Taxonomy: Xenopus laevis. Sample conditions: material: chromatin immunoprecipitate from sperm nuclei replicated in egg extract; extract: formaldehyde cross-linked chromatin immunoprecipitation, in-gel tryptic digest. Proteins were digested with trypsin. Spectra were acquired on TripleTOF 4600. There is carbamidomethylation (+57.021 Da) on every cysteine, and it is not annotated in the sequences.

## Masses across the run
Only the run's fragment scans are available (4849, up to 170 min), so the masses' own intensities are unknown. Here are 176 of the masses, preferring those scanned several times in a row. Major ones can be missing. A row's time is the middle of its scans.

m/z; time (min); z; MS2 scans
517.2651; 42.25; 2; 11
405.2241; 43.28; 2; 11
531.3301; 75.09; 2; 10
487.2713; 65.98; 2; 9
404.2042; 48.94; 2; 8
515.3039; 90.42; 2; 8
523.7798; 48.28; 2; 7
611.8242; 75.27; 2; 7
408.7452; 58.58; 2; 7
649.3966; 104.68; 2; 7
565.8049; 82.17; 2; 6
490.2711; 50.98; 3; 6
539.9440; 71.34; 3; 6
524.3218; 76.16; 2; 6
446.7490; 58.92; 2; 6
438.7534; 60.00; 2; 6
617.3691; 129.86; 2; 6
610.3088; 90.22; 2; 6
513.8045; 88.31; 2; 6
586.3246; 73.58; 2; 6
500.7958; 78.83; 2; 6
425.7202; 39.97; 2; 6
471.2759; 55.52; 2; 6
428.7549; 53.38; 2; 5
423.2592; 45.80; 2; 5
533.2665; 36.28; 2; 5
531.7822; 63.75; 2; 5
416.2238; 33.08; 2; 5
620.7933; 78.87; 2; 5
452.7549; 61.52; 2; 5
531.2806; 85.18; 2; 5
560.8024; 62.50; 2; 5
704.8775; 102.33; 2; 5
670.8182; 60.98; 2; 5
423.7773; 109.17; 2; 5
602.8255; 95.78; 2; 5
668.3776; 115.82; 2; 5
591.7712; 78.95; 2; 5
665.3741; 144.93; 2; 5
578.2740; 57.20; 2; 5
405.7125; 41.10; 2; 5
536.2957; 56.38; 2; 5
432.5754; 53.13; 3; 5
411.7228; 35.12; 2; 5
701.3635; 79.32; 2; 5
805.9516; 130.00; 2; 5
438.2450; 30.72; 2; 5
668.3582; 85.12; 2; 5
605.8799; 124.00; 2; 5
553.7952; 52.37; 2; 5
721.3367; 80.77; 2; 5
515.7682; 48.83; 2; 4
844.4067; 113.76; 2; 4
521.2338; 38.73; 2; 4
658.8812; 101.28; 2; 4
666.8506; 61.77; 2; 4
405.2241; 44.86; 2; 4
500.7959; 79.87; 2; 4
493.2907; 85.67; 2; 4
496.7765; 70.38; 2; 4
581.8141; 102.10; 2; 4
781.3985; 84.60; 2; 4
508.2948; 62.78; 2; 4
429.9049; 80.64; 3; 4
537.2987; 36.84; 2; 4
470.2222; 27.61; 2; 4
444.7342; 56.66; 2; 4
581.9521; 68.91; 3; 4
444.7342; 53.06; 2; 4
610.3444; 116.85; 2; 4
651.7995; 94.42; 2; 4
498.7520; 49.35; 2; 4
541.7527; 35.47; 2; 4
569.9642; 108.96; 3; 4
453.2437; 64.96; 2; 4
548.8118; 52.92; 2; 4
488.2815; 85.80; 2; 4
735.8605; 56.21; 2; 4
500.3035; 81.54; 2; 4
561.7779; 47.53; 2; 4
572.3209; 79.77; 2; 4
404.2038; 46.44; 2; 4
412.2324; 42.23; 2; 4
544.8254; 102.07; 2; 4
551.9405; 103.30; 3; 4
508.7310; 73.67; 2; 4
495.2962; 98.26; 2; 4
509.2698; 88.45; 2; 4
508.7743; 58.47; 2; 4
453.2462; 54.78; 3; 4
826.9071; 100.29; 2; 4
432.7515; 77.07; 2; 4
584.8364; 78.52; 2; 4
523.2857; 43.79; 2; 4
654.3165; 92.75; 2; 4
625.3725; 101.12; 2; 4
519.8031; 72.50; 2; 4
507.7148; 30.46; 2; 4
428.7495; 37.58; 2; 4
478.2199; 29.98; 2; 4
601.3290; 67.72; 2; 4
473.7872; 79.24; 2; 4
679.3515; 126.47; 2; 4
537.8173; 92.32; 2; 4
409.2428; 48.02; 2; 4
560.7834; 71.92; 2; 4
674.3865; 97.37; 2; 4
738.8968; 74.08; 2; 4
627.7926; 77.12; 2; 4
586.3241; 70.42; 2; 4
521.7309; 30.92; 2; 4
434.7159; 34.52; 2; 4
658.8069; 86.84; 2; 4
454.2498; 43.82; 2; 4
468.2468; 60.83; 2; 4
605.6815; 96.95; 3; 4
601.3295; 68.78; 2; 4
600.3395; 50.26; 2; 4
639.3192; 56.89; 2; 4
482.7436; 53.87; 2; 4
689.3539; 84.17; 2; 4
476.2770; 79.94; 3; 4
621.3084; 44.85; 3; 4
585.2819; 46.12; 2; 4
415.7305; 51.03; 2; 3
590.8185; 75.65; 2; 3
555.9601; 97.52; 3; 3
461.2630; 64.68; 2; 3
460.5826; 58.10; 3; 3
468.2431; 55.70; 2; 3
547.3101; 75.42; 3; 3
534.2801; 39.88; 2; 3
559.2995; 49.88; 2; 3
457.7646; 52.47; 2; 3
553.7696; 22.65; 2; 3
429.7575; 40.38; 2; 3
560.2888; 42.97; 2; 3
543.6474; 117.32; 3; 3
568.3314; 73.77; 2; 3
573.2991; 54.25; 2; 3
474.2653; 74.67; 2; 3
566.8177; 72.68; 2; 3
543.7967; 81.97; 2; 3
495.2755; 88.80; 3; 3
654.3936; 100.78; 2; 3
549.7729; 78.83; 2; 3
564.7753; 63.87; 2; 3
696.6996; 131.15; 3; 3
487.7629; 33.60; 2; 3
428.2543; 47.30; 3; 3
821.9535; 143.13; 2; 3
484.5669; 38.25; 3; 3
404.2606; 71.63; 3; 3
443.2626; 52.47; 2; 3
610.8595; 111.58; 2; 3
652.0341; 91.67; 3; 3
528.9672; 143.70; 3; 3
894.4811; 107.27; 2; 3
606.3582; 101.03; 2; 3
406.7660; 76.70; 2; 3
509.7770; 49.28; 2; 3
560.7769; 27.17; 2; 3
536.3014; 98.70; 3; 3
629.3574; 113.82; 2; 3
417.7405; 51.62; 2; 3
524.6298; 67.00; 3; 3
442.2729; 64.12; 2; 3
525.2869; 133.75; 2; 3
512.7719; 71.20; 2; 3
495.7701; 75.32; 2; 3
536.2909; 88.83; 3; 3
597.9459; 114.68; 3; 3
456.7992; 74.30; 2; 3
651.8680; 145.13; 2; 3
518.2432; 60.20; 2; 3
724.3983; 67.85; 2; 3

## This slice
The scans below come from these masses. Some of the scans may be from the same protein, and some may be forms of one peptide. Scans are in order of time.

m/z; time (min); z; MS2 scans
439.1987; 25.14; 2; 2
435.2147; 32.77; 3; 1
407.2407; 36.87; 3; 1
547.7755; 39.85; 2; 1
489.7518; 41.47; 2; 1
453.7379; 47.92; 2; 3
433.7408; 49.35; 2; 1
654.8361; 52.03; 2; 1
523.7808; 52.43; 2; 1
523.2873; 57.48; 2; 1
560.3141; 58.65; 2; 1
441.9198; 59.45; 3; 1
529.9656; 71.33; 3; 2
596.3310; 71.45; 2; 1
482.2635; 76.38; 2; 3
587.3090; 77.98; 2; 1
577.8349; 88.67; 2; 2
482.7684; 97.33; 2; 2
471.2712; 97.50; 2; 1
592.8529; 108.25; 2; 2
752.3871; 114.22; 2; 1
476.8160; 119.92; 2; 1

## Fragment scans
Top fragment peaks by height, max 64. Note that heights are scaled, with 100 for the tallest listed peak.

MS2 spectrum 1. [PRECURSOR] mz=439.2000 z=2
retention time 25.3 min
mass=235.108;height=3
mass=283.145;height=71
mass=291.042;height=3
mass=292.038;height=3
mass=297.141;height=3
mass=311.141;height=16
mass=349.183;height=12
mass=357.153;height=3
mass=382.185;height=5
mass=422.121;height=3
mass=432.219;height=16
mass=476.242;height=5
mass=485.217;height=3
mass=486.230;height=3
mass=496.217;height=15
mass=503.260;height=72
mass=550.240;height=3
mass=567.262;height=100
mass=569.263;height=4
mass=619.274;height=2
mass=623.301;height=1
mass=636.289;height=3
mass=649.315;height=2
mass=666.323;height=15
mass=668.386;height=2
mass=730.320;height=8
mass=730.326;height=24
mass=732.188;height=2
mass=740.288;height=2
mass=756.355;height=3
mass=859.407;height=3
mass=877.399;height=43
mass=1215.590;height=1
Marked peaks: internal-YA 235.108, a2+ 283.145, b2+ 311.141, y3+ 349.183, y6-NH3++ 357.153, y4-CH4SO+ 432.219, y4+ 496.217, y5-CH4SO+ 503.260, y5-NH3+ 550.240, y5+ 567.262, y6-CH4SO+ 666.323, y6+ 730.320
Sequences that fit:
- FYAM(ox)SSR (0.99)
From: Calreticulin (calr.L, Q7ZWU8)

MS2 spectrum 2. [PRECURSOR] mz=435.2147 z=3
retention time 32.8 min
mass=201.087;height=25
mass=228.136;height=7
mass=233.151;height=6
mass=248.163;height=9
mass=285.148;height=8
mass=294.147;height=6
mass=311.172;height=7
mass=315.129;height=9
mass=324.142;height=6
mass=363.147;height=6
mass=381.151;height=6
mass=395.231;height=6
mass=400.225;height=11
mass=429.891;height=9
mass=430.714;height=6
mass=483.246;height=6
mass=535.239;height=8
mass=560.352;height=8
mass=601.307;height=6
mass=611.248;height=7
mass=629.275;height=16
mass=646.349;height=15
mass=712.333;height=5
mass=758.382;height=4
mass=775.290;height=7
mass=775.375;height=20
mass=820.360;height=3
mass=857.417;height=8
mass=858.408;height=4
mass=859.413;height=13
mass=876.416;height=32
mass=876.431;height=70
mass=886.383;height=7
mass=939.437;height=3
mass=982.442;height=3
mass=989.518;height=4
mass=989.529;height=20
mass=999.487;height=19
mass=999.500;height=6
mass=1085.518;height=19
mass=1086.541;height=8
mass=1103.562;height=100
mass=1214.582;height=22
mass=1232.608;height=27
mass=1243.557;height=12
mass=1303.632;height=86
Marked peaks: b2+ 201.087, internal-NI 228.136, y2+ 248.163, b3+ 315.129, internal-ENH 381.151, y3+ 395.231, y6+ 775.375, y7-H2O+ 858.408, y7+ 876.416, y8+ 989.518, y9-H2O+ 1085.518, y9-NH3+ 1086.541, y9+ 1103.562, y10-H2O+ 1214.582, y10+ 1232.608, p+ 1303.632
Sequences that fit:
- AENITENHFTK (0.99)
From: Carboxymuconolactone decarboxylase-like domain-containing protein (XB22169562.L, A0A974I3V2)

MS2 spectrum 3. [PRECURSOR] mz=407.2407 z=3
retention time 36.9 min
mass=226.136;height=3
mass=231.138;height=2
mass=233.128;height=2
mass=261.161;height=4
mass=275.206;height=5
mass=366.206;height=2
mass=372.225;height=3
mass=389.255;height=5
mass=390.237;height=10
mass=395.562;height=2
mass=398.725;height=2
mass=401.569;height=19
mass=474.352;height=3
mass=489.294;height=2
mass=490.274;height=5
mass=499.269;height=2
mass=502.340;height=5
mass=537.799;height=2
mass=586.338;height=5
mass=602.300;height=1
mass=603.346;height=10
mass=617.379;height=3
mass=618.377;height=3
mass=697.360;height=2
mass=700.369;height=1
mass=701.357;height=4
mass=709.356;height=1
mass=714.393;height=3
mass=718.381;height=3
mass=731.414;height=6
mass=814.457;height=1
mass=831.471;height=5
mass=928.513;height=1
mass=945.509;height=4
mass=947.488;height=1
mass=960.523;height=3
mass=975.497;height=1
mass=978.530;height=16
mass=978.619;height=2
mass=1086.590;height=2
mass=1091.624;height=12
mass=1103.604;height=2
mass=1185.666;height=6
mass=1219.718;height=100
Marked peaks: internal-IF 261.161, y2+ 275.206, b6++ 366.206, b3-NH3+ 372.225, b3+ 389.255, y3+ 390.237, p-NH3+++ 401.569, y4+ 489.294, b4+ 502.340, y9-NH3++ 537.799, y5+ 603.346, y6-H2O+ 700.369, y6-NH3+ 701.357, b6-NH3+ 714.393, y6+ 718.381, b6+ 731.414, y7+ 831.471, b8+ 945.509, y8-H2O+ 960.523, y8+ 978.530, y9+ 1091.624, p+ 1219.718
Sequences that fit:
- KIFLDNVDKK (0.99)
From: ADP/ATP translocase (slc25a5.L, Q9I9M9)

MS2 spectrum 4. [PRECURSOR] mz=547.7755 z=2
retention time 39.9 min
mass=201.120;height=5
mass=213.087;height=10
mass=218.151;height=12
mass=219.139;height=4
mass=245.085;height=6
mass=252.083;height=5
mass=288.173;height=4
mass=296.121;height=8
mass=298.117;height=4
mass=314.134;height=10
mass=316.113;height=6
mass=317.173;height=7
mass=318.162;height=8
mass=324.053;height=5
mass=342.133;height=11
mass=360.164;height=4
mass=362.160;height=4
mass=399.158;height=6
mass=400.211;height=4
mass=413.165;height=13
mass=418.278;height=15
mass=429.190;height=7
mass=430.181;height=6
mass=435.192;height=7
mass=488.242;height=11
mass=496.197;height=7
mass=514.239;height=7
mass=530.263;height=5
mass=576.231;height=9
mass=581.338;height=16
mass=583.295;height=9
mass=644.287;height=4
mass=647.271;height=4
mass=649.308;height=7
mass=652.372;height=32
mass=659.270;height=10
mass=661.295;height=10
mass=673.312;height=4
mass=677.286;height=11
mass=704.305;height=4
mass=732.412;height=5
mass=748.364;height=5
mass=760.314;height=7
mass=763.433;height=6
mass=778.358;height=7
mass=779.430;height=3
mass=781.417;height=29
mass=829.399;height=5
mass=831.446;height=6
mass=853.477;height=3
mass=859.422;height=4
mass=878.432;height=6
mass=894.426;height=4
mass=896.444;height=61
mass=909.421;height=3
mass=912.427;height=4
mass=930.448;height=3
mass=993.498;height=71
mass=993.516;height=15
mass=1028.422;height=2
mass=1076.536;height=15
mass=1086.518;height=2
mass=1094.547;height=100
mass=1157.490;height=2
Marked peaks: internal-PD 213.087, y2+ 218.151, b3+ 314.134, internal-PDE 342.133, y9-H2O++ 488.242, internal-PDEAY 576.231, y5+ 581.338, y6+ 652.372, b6-H2O+ 659.270, b6+ 677.286, b7-H2O+ 760.314, y7+ 781.417, y8-H2O+ 878.432, y8+ 896.444, y9+ 993.498, p+ 1094.547
Sequences that fit:
- TPDEAYTVAK (0.99)
From: a variant or close relative of Succinate--CoA ligase [ADP-forming] subunit beta, mitochondrial (SUCLA2, A0A974DPA3)

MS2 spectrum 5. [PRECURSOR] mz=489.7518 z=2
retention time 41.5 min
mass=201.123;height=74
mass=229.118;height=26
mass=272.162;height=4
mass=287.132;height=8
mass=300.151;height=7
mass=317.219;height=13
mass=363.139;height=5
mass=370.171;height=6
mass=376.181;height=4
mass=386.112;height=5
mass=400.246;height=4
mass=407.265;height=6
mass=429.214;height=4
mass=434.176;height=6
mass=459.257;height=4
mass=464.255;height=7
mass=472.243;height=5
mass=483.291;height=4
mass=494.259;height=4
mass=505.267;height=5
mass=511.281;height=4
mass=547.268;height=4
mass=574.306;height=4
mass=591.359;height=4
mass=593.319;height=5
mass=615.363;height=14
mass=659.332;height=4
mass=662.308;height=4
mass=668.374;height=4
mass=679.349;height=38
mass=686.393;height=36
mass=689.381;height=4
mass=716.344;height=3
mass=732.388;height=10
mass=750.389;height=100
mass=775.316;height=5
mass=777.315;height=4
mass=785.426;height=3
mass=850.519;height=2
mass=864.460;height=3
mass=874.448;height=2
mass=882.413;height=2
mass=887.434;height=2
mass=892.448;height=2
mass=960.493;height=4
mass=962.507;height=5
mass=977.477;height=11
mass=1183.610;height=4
Marked peaks: a2+ 201.123, b2+ 229.118, a3+ 272.162, b3+ 300.151, y3+ 317.219, y4+ 464.255, y6-NH3+ 662.308, y6+ 679.349, y7+ 750.389
Sequences that fit:
- DIASQM(ox)IGK (0.95)
From: Succinate--CoA ligase [ADP-forming] subunit beta, mitochondrial (SUCLA2, A0A974DPA3)

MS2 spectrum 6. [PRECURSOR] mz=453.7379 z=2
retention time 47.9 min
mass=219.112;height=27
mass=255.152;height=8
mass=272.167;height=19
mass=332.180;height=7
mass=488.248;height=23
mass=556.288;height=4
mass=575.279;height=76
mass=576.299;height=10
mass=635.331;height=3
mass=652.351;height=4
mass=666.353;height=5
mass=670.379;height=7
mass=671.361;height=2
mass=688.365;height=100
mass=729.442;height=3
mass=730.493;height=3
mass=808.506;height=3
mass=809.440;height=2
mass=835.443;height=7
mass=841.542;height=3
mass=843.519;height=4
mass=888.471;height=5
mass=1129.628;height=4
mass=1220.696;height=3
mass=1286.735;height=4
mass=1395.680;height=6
Marked peaks: b2+ 219.112, y2+ 272.167, y4+ 488.248, y5+ 575.279, y6+ 688.365, y7+ 835.443
Sequences that fit:
- AFLSSEPR (0.99)
From: Dehydrogenase/reductase (SDR family) member 13 L homeolog (dhrs13.L, Q640J1)

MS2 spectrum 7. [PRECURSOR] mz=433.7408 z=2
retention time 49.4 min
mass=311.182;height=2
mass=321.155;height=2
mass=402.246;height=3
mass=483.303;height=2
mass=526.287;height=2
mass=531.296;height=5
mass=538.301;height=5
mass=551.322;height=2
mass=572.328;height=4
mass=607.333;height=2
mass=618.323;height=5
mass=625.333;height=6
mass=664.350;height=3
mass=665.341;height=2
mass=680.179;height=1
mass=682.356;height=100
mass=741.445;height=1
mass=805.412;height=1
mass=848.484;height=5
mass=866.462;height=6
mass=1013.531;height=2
Marked peaks: y2-NH3+ 321.155, y4+ 538.301, y5+ 625.333, y6-H2O+ 664.350, y6+ 682.356
Sequences that fit:
- ALGSSLYR (0.90)
From: Complex III subunit 9 (uqcr10.S, A9UM09)

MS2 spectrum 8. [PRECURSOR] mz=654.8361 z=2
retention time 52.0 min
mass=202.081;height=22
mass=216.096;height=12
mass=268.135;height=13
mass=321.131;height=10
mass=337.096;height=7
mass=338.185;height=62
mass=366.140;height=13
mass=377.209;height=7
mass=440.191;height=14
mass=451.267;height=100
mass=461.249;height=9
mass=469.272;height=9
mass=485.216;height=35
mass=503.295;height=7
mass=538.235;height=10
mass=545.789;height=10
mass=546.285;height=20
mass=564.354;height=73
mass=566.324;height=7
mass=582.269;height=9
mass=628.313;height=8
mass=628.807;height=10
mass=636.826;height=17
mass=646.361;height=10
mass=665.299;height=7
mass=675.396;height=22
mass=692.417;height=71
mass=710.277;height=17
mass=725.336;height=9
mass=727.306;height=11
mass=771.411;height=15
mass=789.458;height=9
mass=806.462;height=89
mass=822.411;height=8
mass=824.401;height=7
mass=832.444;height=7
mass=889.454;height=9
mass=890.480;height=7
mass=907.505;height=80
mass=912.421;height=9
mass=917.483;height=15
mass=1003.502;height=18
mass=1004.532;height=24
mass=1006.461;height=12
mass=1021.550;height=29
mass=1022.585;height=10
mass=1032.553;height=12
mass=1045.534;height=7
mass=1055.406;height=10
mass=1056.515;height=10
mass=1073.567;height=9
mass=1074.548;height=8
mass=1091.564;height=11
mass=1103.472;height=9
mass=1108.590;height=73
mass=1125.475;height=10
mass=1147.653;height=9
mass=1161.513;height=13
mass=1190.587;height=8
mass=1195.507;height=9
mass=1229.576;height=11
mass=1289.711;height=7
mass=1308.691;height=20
Marked peaks: y2+ 338.185, y3+ 451.267, y9-H2O++ 545.789, y9-NH3++ 546.285, y4+ 564.354, y5-NH3+ 675.396, y5+ 692.417, b7-H2O+ 727.306, y6+ 806.462, y7-NH3+ 890.480, y7+ 907.505, y8-NH3+ 1004.532, y8+ 1021.550, y9-NH3+ 1091.564, y9+ 1108.590
Sequences that fit:
- EASNTNQILYR (0.99)
From: Delta-1-pyrroline-5-carboxylate synthase (aldh18a1.L, A0A8J1L4D8)

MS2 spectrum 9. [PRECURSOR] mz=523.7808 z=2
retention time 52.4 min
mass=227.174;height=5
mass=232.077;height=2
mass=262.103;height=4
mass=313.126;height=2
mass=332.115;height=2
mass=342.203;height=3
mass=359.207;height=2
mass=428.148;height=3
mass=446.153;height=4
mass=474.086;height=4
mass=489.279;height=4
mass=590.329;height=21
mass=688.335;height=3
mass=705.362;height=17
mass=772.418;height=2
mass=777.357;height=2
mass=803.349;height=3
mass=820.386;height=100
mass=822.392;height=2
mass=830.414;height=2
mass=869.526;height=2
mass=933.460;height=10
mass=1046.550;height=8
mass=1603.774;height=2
Marked peaks: b2+ 227.174, b3+ 342.203, internal-DDTN 446.153, y4+ 489.279, y5+ 590.329, y6-NH3+ 688.335, y6+ 705.362, y7-NH3+ 803.349, y7+ 820.386, y8+ 933.460, p+ 1046.550
Sequences that fit:
- LIDDTNISR (0.99)
From: Keratin, type I cytoskeletal 18-B (krt18-b, Q7SY65) (or a close relative)

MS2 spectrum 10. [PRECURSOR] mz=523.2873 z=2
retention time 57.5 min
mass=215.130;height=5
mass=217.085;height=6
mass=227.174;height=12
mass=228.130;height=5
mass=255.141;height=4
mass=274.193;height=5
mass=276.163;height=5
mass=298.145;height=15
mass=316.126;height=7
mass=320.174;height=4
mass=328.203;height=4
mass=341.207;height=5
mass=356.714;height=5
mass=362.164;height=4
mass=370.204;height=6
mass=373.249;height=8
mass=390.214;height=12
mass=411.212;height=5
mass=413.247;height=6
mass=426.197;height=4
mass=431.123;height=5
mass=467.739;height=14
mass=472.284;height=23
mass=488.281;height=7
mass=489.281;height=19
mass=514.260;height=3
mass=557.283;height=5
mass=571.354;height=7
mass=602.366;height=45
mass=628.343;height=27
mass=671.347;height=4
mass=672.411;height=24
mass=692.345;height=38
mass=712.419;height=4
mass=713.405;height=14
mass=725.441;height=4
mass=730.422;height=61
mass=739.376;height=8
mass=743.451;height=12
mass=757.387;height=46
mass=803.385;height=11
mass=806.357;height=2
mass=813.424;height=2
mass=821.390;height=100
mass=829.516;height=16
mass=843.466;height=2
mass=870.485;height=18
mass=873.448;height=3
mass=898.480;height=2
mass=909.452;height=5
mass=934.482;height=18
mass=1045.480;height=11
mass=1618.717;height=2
Marked peaks: b2+ 217.085, y2+ 276.163, b3-H2O+ 298.145, y6-H2O++ 356.714, y3+ 390.214, b4-H2O+ 426.197, y4+ 489.281, b5+ 557.283, y5+ 602.366, y6-H2O+ 712.419, y6-NH3+ 713.405, y6+ 730.422
Sequences that fit:
- DTVQLVNTR (0.99)
From: Delta-1-pyrroline-5-carboxylate synthase (aldh18a1.L, A0A8J1L4D8)

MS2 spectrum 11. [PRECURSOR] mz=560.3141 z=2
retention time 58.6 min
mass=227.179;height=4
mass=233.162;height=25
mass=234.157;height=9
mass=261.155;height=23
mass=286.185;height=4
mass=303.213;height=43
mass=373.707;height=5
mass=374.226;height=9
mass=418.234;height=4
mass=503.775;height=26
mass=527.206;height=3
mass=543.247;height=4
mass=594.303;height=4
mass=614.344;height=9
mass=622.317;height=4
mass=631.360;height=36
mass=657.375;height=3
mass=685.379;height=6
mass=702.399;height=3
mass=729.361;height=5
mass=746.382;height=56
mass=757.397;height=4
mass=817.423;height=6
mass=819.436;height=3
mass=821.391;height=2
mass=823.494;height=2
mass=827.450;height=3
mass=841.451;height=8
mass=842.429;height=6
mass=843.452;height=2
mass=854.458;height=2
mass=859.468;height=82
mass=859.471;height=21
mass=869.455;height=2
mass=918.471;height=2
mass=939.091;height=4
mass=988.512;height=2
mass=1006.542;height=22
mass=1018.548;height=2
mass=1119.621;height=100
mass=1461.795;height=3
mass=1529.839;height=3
Marked peaks: a2+ 233.162, b2+ 261.155, y2-NH3+ 286.185, y2+ 303.213, y3+ 418.234, y8++ 503.775, y5+ 631.360, b6+ 702.399, y6-NH3+ 729.361, y6+ 746.382, b7+ 817.423, y7-H2O+ 841.451, y7-NH3+ 842.429, y7+ 859.468, y8-H2O+ 988.512, y8+ 1006.542, p+ 1119.621
Sequences that fit:
- IFLDNVDKR (0.99)
From: a variant or close relative of ADP/ATP translocase (slc25a5.L, Q9I9M9)

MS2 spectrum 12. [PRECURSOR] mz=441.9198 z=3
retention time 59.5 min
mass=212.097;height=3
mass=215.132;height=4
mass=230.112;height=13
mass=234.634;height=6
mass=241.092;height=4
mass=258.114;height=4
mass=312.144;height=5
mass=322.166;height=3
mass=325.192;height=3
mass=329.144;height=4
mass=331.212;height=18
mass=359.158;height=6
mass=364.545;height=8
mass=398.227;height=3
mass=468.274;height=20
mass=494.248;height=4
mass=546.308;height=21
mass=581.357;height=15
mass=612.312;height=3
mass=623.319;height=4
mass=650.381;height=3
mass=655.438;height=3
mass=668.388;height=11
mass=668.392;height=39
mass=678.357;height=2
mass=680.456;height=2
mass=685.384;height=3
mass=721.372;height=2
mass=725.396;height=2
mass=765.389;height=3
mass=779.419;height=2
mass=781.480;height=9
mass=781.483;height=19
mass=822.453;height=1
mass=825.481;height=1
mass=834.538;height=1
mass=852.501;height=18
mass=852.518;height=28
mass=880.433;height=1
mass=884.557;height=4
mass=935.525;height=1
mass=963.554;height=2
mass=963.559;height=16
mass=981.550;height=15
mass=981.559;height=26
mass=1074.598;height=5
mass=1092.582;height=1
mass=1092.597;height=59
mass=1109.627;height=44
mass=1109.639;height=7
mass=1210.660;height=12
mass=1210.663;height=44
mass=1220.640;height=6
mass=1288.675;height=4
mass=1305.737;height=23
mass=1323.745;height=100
Marked peaks: y4++ 234.634, b3-H2O+ 325.192, y3+ 331.212, internal-TQE 359.158, y4+ 468.274, y10-H2O++ 546.308, y5+ 581.357, y6-H2O+ 650.381, y6+ 668.388, b7-H2O+ 725.396, y7+ 781.480, y8+ 852.501, y9-H2O+ 963.554, y9+ 981.550, y10-NH3+ 1092.582, y10+ 1109.627, y11+ 1210.660, p+ 1323.745
Sequences that fit:
- LTQEALSLHGVR (0.99)
From: Delta-1-pyrroline-5-carboxylate synthase (aldh18a1.L, A0A8J1L4D8)

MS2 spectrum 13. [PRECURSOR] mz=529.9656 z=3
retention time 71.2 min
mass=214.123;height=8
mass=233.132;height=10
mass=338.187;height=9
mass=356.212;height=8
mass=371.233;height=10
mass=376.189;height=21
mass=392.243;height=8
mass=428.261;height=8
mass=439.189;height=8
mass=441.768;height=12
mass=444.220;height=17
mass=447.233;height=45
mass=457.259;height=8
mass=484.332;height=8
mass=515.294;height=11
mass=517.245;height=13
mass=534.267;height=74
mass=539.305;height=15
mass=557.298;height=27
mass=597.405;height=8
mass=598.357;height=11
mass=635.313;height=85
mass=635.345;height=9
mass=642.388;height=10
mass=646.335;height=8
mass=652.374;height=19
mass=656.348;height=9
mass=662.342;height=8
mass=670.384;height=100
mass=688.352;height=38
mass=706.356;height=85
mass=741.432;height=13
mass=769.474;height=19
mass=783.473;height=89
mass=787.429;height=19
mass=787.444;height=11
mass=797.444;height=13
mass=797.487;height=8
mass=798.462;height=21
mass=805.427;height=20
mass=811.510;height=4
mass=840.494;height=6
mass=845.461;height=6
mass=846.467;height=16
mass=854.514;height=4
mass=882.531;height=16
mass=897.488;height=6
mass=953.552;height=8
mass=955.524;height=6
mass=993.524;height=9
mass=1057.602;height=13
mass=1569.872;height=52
Marked peaks: internal-KEL 371.233, y3+ 376.189, b7++ 392.243, b8++ 441.768, b4+ 444.220, y4+ 447.233, y5-NH3+ 517.245, y5+ 534.267, b5+ 557.298, y6+ 635.313, a6+ 642.388, b6-H2O+ 652.374, b6+ 670.384, y7-H2O+ 688.352, y7+ 706.356, b7+ 783.473, y8+ 805.427, b8+ 882.531, b9+ 953.552
Sequences that fit:
- ADKELIIVATSASNR (0.99)
From: Carboxymuconolactone decarboxylase-like domain-containing protein (XB22169562.L, A0A974I3V2)

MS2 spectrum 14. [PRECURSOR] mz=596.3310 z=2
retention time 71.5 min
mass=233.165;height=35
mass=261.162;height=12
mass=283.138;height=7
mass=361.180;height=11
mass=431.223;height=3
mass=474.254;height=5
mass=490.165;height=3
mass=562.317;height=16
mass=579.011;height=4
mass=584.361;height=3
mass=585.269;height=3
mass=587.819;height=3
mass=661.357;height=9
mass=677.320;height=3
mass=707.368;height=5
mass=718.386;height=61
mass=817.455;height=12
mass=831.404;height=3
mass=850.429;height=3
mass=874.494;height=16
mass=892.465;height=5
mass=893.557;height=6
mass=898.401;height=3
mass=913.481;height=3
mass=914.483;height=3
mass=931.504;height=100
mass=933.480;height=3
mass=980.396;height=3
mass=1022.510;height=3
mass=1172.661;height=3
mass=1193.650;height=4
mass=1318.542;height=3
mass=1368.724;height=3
Marked peaks: a2+ 233.165, b2+ 261.162, y4-NH3+ 431.223, p-NH3++ 587.819, y6+ 661.357, y7+ 718.386, y8+ 817.455, y10-H2O+ 913.481, y10-NH3+ 914.483, y10+ 931.504
Sequences that fit:
- FIGGVGVNSSVR (0.90)
From: GTP-binding protein 10 (gtpbp10, Q5U528)

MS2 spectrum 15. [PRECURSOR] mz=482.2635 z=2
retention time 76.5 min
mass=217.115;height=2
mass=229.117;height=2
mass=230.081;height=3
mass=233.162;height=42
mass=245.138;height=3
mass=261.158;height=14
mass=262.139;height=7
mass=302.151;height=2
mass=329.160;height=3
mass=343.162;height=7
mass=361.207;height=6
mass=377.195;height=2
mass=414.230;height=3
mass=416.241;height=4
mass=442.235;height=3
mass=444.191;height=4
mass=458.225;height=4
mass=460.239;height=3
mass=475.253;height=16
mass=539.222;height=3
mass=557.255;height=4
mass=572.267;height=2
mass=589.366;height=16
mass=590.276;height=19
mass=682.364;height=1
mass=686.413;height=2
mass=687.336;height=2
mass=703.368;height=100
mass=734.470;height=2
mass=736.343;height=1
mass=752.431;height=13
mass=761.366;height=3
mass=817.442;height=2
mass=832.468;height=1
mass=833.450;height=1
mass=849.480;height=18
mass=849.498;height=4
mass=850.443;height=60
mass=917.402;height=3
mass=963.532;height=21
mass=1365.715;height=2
Compared with scan 11, this peptide measures about 156.10 Da lighter. Shared peaks include that scan's b2+. Moved by the same mass: scan 11's y3+ to 262.139 (y2+ here), y5+ to 475.253 (y4+ here), y6+ to 590.276 (y5+ here), y7+ to 703.368 (y6+ here), y8+ to 850.443 (y7+ here).
Marked peaks: internal-LD 229.117, a2+ 233.162, b2+ 261.158, y2+ 262.139, internal-LDN 343.162, y3+ 361.207, y4-NH3+ 458.225, y4+ 475.253, y5-H2O+ 572.267, y5+ 590.276, y6+ 703.368, y7+ 850.443
Sequences that fit:
- IFLDNVDK (0.99)
From: ADP/ATP translocase (slc25a5.L, Q9I9M9)

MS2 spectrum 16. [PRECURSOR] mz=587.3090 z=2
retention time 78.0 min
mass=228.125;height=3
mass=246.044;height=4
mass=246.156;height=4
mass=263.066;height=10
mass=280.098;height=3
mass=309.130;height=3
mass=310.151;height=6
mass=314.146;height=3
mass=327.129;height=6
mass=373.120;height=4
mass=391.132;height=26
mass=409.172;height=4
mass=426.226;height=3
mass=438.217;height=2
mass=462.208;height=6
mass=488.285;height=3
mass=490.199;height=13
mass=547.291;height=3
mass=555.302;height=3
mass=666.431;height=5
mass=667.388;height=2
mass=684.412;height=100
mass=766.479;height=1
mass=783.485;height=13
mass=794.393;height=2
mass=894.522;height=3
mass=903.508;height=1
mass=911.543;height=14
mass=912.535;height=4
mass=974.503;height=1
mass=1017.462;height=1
Marked peaks: y2+ 246.156, b2+ 263.066, b3-H2O+ 373.120, b3+ 391.132, a4+ 462.208, y4+ 488.285, b4+ 490.199, p-CH4SO++ 555.302, y6-NH3+ 667.388, y6+ 684.412, y7+ 783.485, y8-NH3+ 894.522, y8+ 911.543
Sequences that fit:
- DM(ox)QVPVLEAR (0.99)
From: Delta-1-pyrroline-5-carboxylate synthase (aldh18a1.L, A0A8J1L4D8)

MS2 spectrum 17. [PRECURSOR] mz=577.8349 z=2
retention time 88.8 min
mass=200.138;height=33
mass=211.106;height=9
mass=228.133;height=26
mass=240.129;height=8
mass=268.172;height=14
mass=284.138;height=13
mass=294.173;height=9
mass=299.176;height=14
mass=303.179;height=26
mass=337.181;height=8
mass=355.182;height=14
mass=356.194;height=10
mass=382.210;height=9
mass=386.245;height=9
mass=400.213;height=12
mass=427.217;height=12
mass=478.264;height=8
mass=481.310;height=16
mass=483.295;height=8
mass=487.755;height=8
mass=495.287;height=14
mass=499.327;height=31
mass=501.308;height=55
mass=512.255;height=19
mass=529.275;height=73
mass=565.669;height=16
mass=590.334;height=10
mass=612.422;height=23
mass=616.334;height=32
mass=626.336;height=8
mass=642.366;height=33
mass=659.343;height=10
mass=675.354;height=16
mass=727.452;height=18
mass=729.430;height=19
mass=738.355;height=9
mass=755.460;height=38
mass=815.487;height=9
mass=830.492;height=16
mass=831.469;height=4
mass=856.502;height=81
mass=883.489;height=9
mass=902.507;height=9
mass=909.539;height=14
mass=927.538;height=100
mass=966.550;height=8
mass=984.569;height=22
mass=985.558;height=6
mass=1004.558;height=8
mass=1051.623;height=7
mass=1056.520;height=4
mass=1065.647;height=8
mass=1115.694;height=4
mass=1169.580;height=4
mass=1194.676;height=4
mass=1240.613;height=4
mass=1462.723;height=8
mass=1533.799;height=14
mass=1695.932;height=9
Marked peaks: a2+ 200.138, b2-NH3+ 211.106, b2+ 228.133, b3+ 299.176, y2+ 303.179, b4-H2O+ 382.210, b4+ 400.213, b5-H2O+ 495.287, y4-NH3+ 512.255, y4+ 529.275, y5+ 642.366, y6+ 755.460, y7+ 856.502, y8-H2O+ 909.539, y8+ 927.538
Sequences that fit:
- NLATLLPEQR (0.99)
From: Delta-1-pyrroline-5-carboxylate synthase (aldh18a1.L, A0A8J1L4D8)

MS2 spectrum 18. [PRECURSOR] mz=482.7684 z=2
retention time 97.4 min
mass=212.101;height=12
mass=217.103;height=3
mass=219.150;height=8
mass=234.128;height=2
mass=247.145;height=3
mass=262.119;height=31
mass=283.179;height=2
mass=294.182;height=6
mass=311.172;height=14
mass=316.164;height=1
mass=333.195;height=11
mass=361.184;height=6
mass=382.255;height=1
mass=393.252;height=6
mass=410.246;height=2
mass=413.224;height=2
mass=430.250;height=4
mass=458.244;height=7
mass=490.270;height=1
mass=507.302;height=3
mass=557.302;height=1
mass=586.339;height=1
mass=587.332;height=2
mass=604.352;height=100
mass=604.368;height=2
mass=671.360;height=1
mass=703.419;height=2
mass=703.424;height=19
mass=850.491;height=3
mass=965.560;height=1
Marked peaks: internal-FV-CO 219.150, a3+ 234.128, internal-FV 247.145, b3+ 262.119, y2+ 294.182, internal-VPN 311.172, a4+ 333.195, b4+ 361.184, y3+ 393.252, internal-VPNV 410.246, a5+ 430.250, b5+ 458.244, y4-NH3+ 490.270, y4+ 507.302, y5-NH3+ 587.332, y5+ 604.352, b7+ 671.360, y6+ 703.419, y7+ 850.491
Sequences that fit:
- GGFVPNVFK (0.99)
From: Carboxymuconolactone decarboxylase-like domain-containing protein (XB22169562.L, A0A974I3V2)

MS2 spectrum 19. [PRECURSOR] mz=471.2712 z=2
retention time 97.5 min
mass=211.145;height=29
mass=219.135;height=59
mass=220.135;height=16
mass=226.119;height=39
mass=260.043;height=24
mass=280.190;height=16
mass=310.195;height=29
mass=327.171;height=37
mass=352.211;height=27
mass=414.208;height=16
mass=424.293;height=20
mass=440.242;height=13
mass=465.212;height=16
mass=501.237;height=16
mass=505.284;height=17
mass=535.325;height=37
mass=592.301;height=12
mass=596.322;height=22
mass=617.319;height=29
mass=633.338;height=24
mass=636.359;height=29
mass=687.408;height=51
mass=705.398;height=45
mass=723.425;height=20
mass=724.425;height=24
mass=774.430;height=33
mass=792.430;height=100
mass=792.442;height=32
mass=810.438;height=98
Marked peaks: b2+ 211.145, y2+ 219.135, internal-PQ 226.119, b5+ 535.325, b7-H2O+ 705.398, b8-H2O+ 792.430, b8+ 810.438
Sequences that fit:
- LPVPQTSSI (0.99)
From: Delta-1-pyrroline-5-carboxylate synthase (aldh18a1.L, A0A8J1L4D8)

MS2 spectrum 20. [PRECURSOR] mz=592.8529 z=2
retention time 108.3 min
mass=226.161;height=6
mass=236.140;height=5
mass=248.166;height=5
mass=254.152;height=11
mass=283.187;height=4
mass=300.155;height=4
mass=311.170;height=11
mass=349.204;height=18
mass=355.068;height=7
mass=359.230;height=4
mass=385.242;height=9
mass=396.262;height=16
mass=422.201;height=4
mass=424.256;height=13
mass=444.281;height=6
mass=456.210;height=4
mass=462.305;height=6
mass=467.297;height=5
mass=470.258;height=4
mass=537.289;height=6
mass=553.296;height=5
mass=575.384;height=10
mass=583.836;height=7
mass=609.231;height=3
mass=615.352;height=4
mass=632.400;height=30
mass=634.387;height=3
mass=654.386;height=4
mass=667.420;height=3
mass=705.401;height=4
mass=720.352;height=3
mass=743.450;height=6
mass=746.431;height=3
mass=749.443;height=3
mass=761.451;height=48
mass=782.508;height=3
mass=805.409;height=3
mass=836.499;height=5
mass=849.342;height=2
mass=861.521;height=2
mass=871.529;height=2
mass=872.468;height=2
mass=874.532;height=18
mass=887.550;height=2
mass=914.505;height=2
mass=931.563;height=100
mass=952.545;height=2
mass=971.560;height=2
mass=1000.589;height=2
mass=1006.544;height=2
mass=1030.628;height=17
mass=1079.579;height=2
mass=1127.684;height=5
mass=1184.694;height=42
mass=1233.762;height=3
Marked peaks: a3+ 226.161, b3-H2O+ 236.140, y2+ 248.166, b3+ 254.152, b4+ 311.170, y3+ 349.204, a5+ 396.262, b5+ 424.256, y4-H2O+ 444.281, y4+ 462.305, b6+ 553.296, y5+ 575.384, p-H2O++ 583.836, y6+ 632.400, b8-H2O+ 705.401, y7-H2O+ 743.450, y7+ 761.451, b9+ 836.499, y8+ 874.532, y9-NH3+ 914.505, y9+ 931.563, y10+ 1030.628, y11+ 1127.684, p+ 1184.694
Sequences that fit:
- GPVGIEGLLTTK (0.99)
From: Delta-1-pyrroline-5-carboxylate synthase (aldh18a1.L, A0A8J1L4D8)

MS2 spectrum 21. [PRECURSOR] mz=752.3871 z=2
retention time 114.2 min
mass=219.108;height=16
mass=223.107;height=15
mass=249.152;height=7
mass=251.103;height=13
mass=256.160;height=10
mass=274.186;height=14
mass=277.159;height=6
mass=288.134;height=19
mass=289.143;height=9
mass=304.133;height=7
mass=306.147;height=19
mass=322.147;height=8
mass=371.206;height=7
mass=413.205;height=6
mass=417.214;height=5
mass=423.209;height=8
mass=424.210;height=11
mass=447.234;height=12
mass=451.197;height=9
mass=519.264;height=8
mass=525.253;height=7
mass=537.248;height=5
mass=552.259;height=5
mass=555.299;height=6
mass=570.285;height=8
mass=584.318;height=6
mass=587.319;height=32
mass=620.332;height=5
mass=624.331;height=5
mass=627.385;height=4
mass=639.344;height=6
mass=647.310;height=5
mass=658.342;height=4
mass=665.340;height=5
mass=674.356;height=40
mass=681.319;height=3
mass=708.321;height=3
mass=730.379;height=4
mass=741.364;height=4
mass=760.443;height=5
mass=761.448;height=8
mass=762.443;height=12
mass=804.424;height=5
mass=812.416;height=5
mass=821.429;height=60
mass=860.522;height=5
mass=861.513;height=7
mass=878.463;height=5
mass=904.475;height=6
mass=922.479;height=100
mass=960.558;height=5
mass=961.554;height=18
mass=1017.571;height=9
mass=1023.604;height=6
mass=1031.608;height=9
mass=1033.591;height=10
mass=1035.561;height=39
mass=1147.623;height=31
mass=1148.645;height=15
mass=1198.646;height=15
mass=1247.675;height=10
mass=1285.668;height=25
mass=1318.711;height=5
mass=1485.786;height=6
Marked peaks: y2+ 274.186, internal-YL 277.159, b3-H2O+ 288.134, b3+ 306.147, b4-H2O+ 451.197, y5-NH3+ 570.285, y5+ 587.319, b6-H2O+ 665.340, y6+ 674.356, b7-H2O+ 812.416, y7+ 821.429, y8-H2O+ 904.475, y8+ 922.479, y9+ 1035.561, y10+ 1198.646, y11+ 1285.668
Sequences that fit:
- FASYLTFSPSEVR (0.99)
From: Delta-1-pyrroline-5-carboxylate synthase (aldh18a1.L, A0A8J1L4D8)

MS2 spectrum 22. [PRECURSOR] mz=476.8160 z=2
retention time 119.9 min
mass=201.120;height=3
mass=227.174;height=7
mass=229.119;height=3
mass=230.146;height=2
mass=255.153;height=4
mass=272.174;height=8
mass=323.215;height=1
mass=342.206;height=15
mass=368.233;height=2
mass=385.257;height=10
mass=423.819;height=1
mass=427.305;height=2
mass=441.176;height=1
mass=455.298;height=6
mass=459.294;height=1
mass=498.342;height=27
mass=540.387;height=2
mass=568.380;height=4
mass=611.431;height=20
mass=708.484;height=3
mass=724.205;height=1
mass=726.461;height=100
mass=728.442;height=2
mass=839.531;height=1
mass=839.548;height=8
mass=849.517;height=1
Marked peaks: b2+ 227.174, internal-ID 229.119, y2-NH3+ 255.153, y2+ 272.174, b3+ 342.206, y3-NH3+ 368.233, y3+ 385.257, b4+ 455.298, y4+ 498.342, b5+ 568.380, y5+ 611.431, y6+ 726.461, y7+ 839.531
Sequences that fit:
- LIDLIIPR (0.99)
From: Delta-1-pyrroline-5-carboxylate synthase (aldh18a1.L, A0A8J1L4D8)

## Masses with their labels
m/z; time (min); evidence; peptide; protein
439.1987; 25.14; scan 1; FYAM(ox)SSR; calr.L
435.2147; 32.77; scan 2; AENITENHFTK; Carboxymuconolactone decarboxylase-like domain-containing protein (A0A974I3V2)
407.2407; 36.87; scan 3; KIFLDNVDKK; slc25a5.L
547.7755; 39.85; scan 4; TPDEAYTVAK; a variant or close relative of SUCLA2
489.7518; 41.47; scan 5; DIASQM(ox)IGK; SUCLA2
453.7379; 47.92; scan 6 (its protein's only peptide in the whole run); AFLSSEPR; dhrs13.L (rests on one peptide)
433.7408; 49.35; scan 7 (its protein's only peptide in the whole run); ALGSSLYR; uqcr10.S (rests on one peptide)
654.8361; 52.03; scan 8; EASNTNQILYR; aldh18a1.L
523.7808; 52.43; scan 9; LIDDTNISR; krt18-b (or a close relative)
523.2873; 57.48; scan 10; DTVQLVNTR; aldh18a1.L
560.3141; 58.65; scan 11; IFLDNVDKR; a variant or close relative of slc25a5.L
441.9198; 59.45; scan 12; LTQEALSLHGVR; aldh18a1.L
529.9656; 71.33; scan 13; ADKELIIVATSASNR; Carboxymuconolactone decarboxylase-like domain-containing protein (A0A974I3V2)
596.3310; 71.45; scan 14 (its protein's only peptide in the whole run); FIGGVGVNSSVR; gtpbp10 (rests on one peptide)
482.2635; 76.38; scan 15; IFLDNVDK; slc25a5.L
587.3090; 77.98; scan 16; DM(ox)QVPVLEAR; aldh18a1.L
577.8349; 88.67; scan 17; NLATLLPEQR; aldh18a1.L
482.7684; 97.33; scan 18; GGFVPNVFK; Carboxymuconolactone decarboxylase-like domain-containing protein (A0A974I3V2)
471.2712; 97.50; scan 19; LPVPQTSSI; aldh18a1.L
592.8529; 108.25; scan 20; GPVGIEGLLTTK; aldh18a1.L
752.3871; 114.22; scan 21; FASYLTFSPSEVR; aldh18a1.L
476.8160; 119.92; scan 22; LIDLIIPR; aldh18a1.L

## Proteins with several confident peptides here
- Scans 2, 13 and 18: 3 peptides of Carboxymuconolactone decarboxylase-like domain-containing protein (XB22169562.L, A0A974I3V2). These scans cover residues 74-82, 112-126 and 177-187 of its 242 residues.
- Scans 3, 11 and 15: 3 peptides of ADP/ATP translocase (slc25a5.L, Q9I9M9) or of its close relatives.
- Scans 4 and 5: 2 peptides of Succinate--CoA ligase [ADP-forming] subunit beta, mitochondrial (SUCLA2, A0A974DPA3) or of its close relatives.
- Scans 8, 10, 12, 16, 17, 19, 20, 21 and 22: 9 peptides of Delta-1-pyrroline-5-carboxylate synthase (aldh18a1.L, A0A8J1L4D8). These scans cover residues 162-171, 407-416, 541-572, 584-591, 683-695, 783-794 and 820-828 of its 828 residues.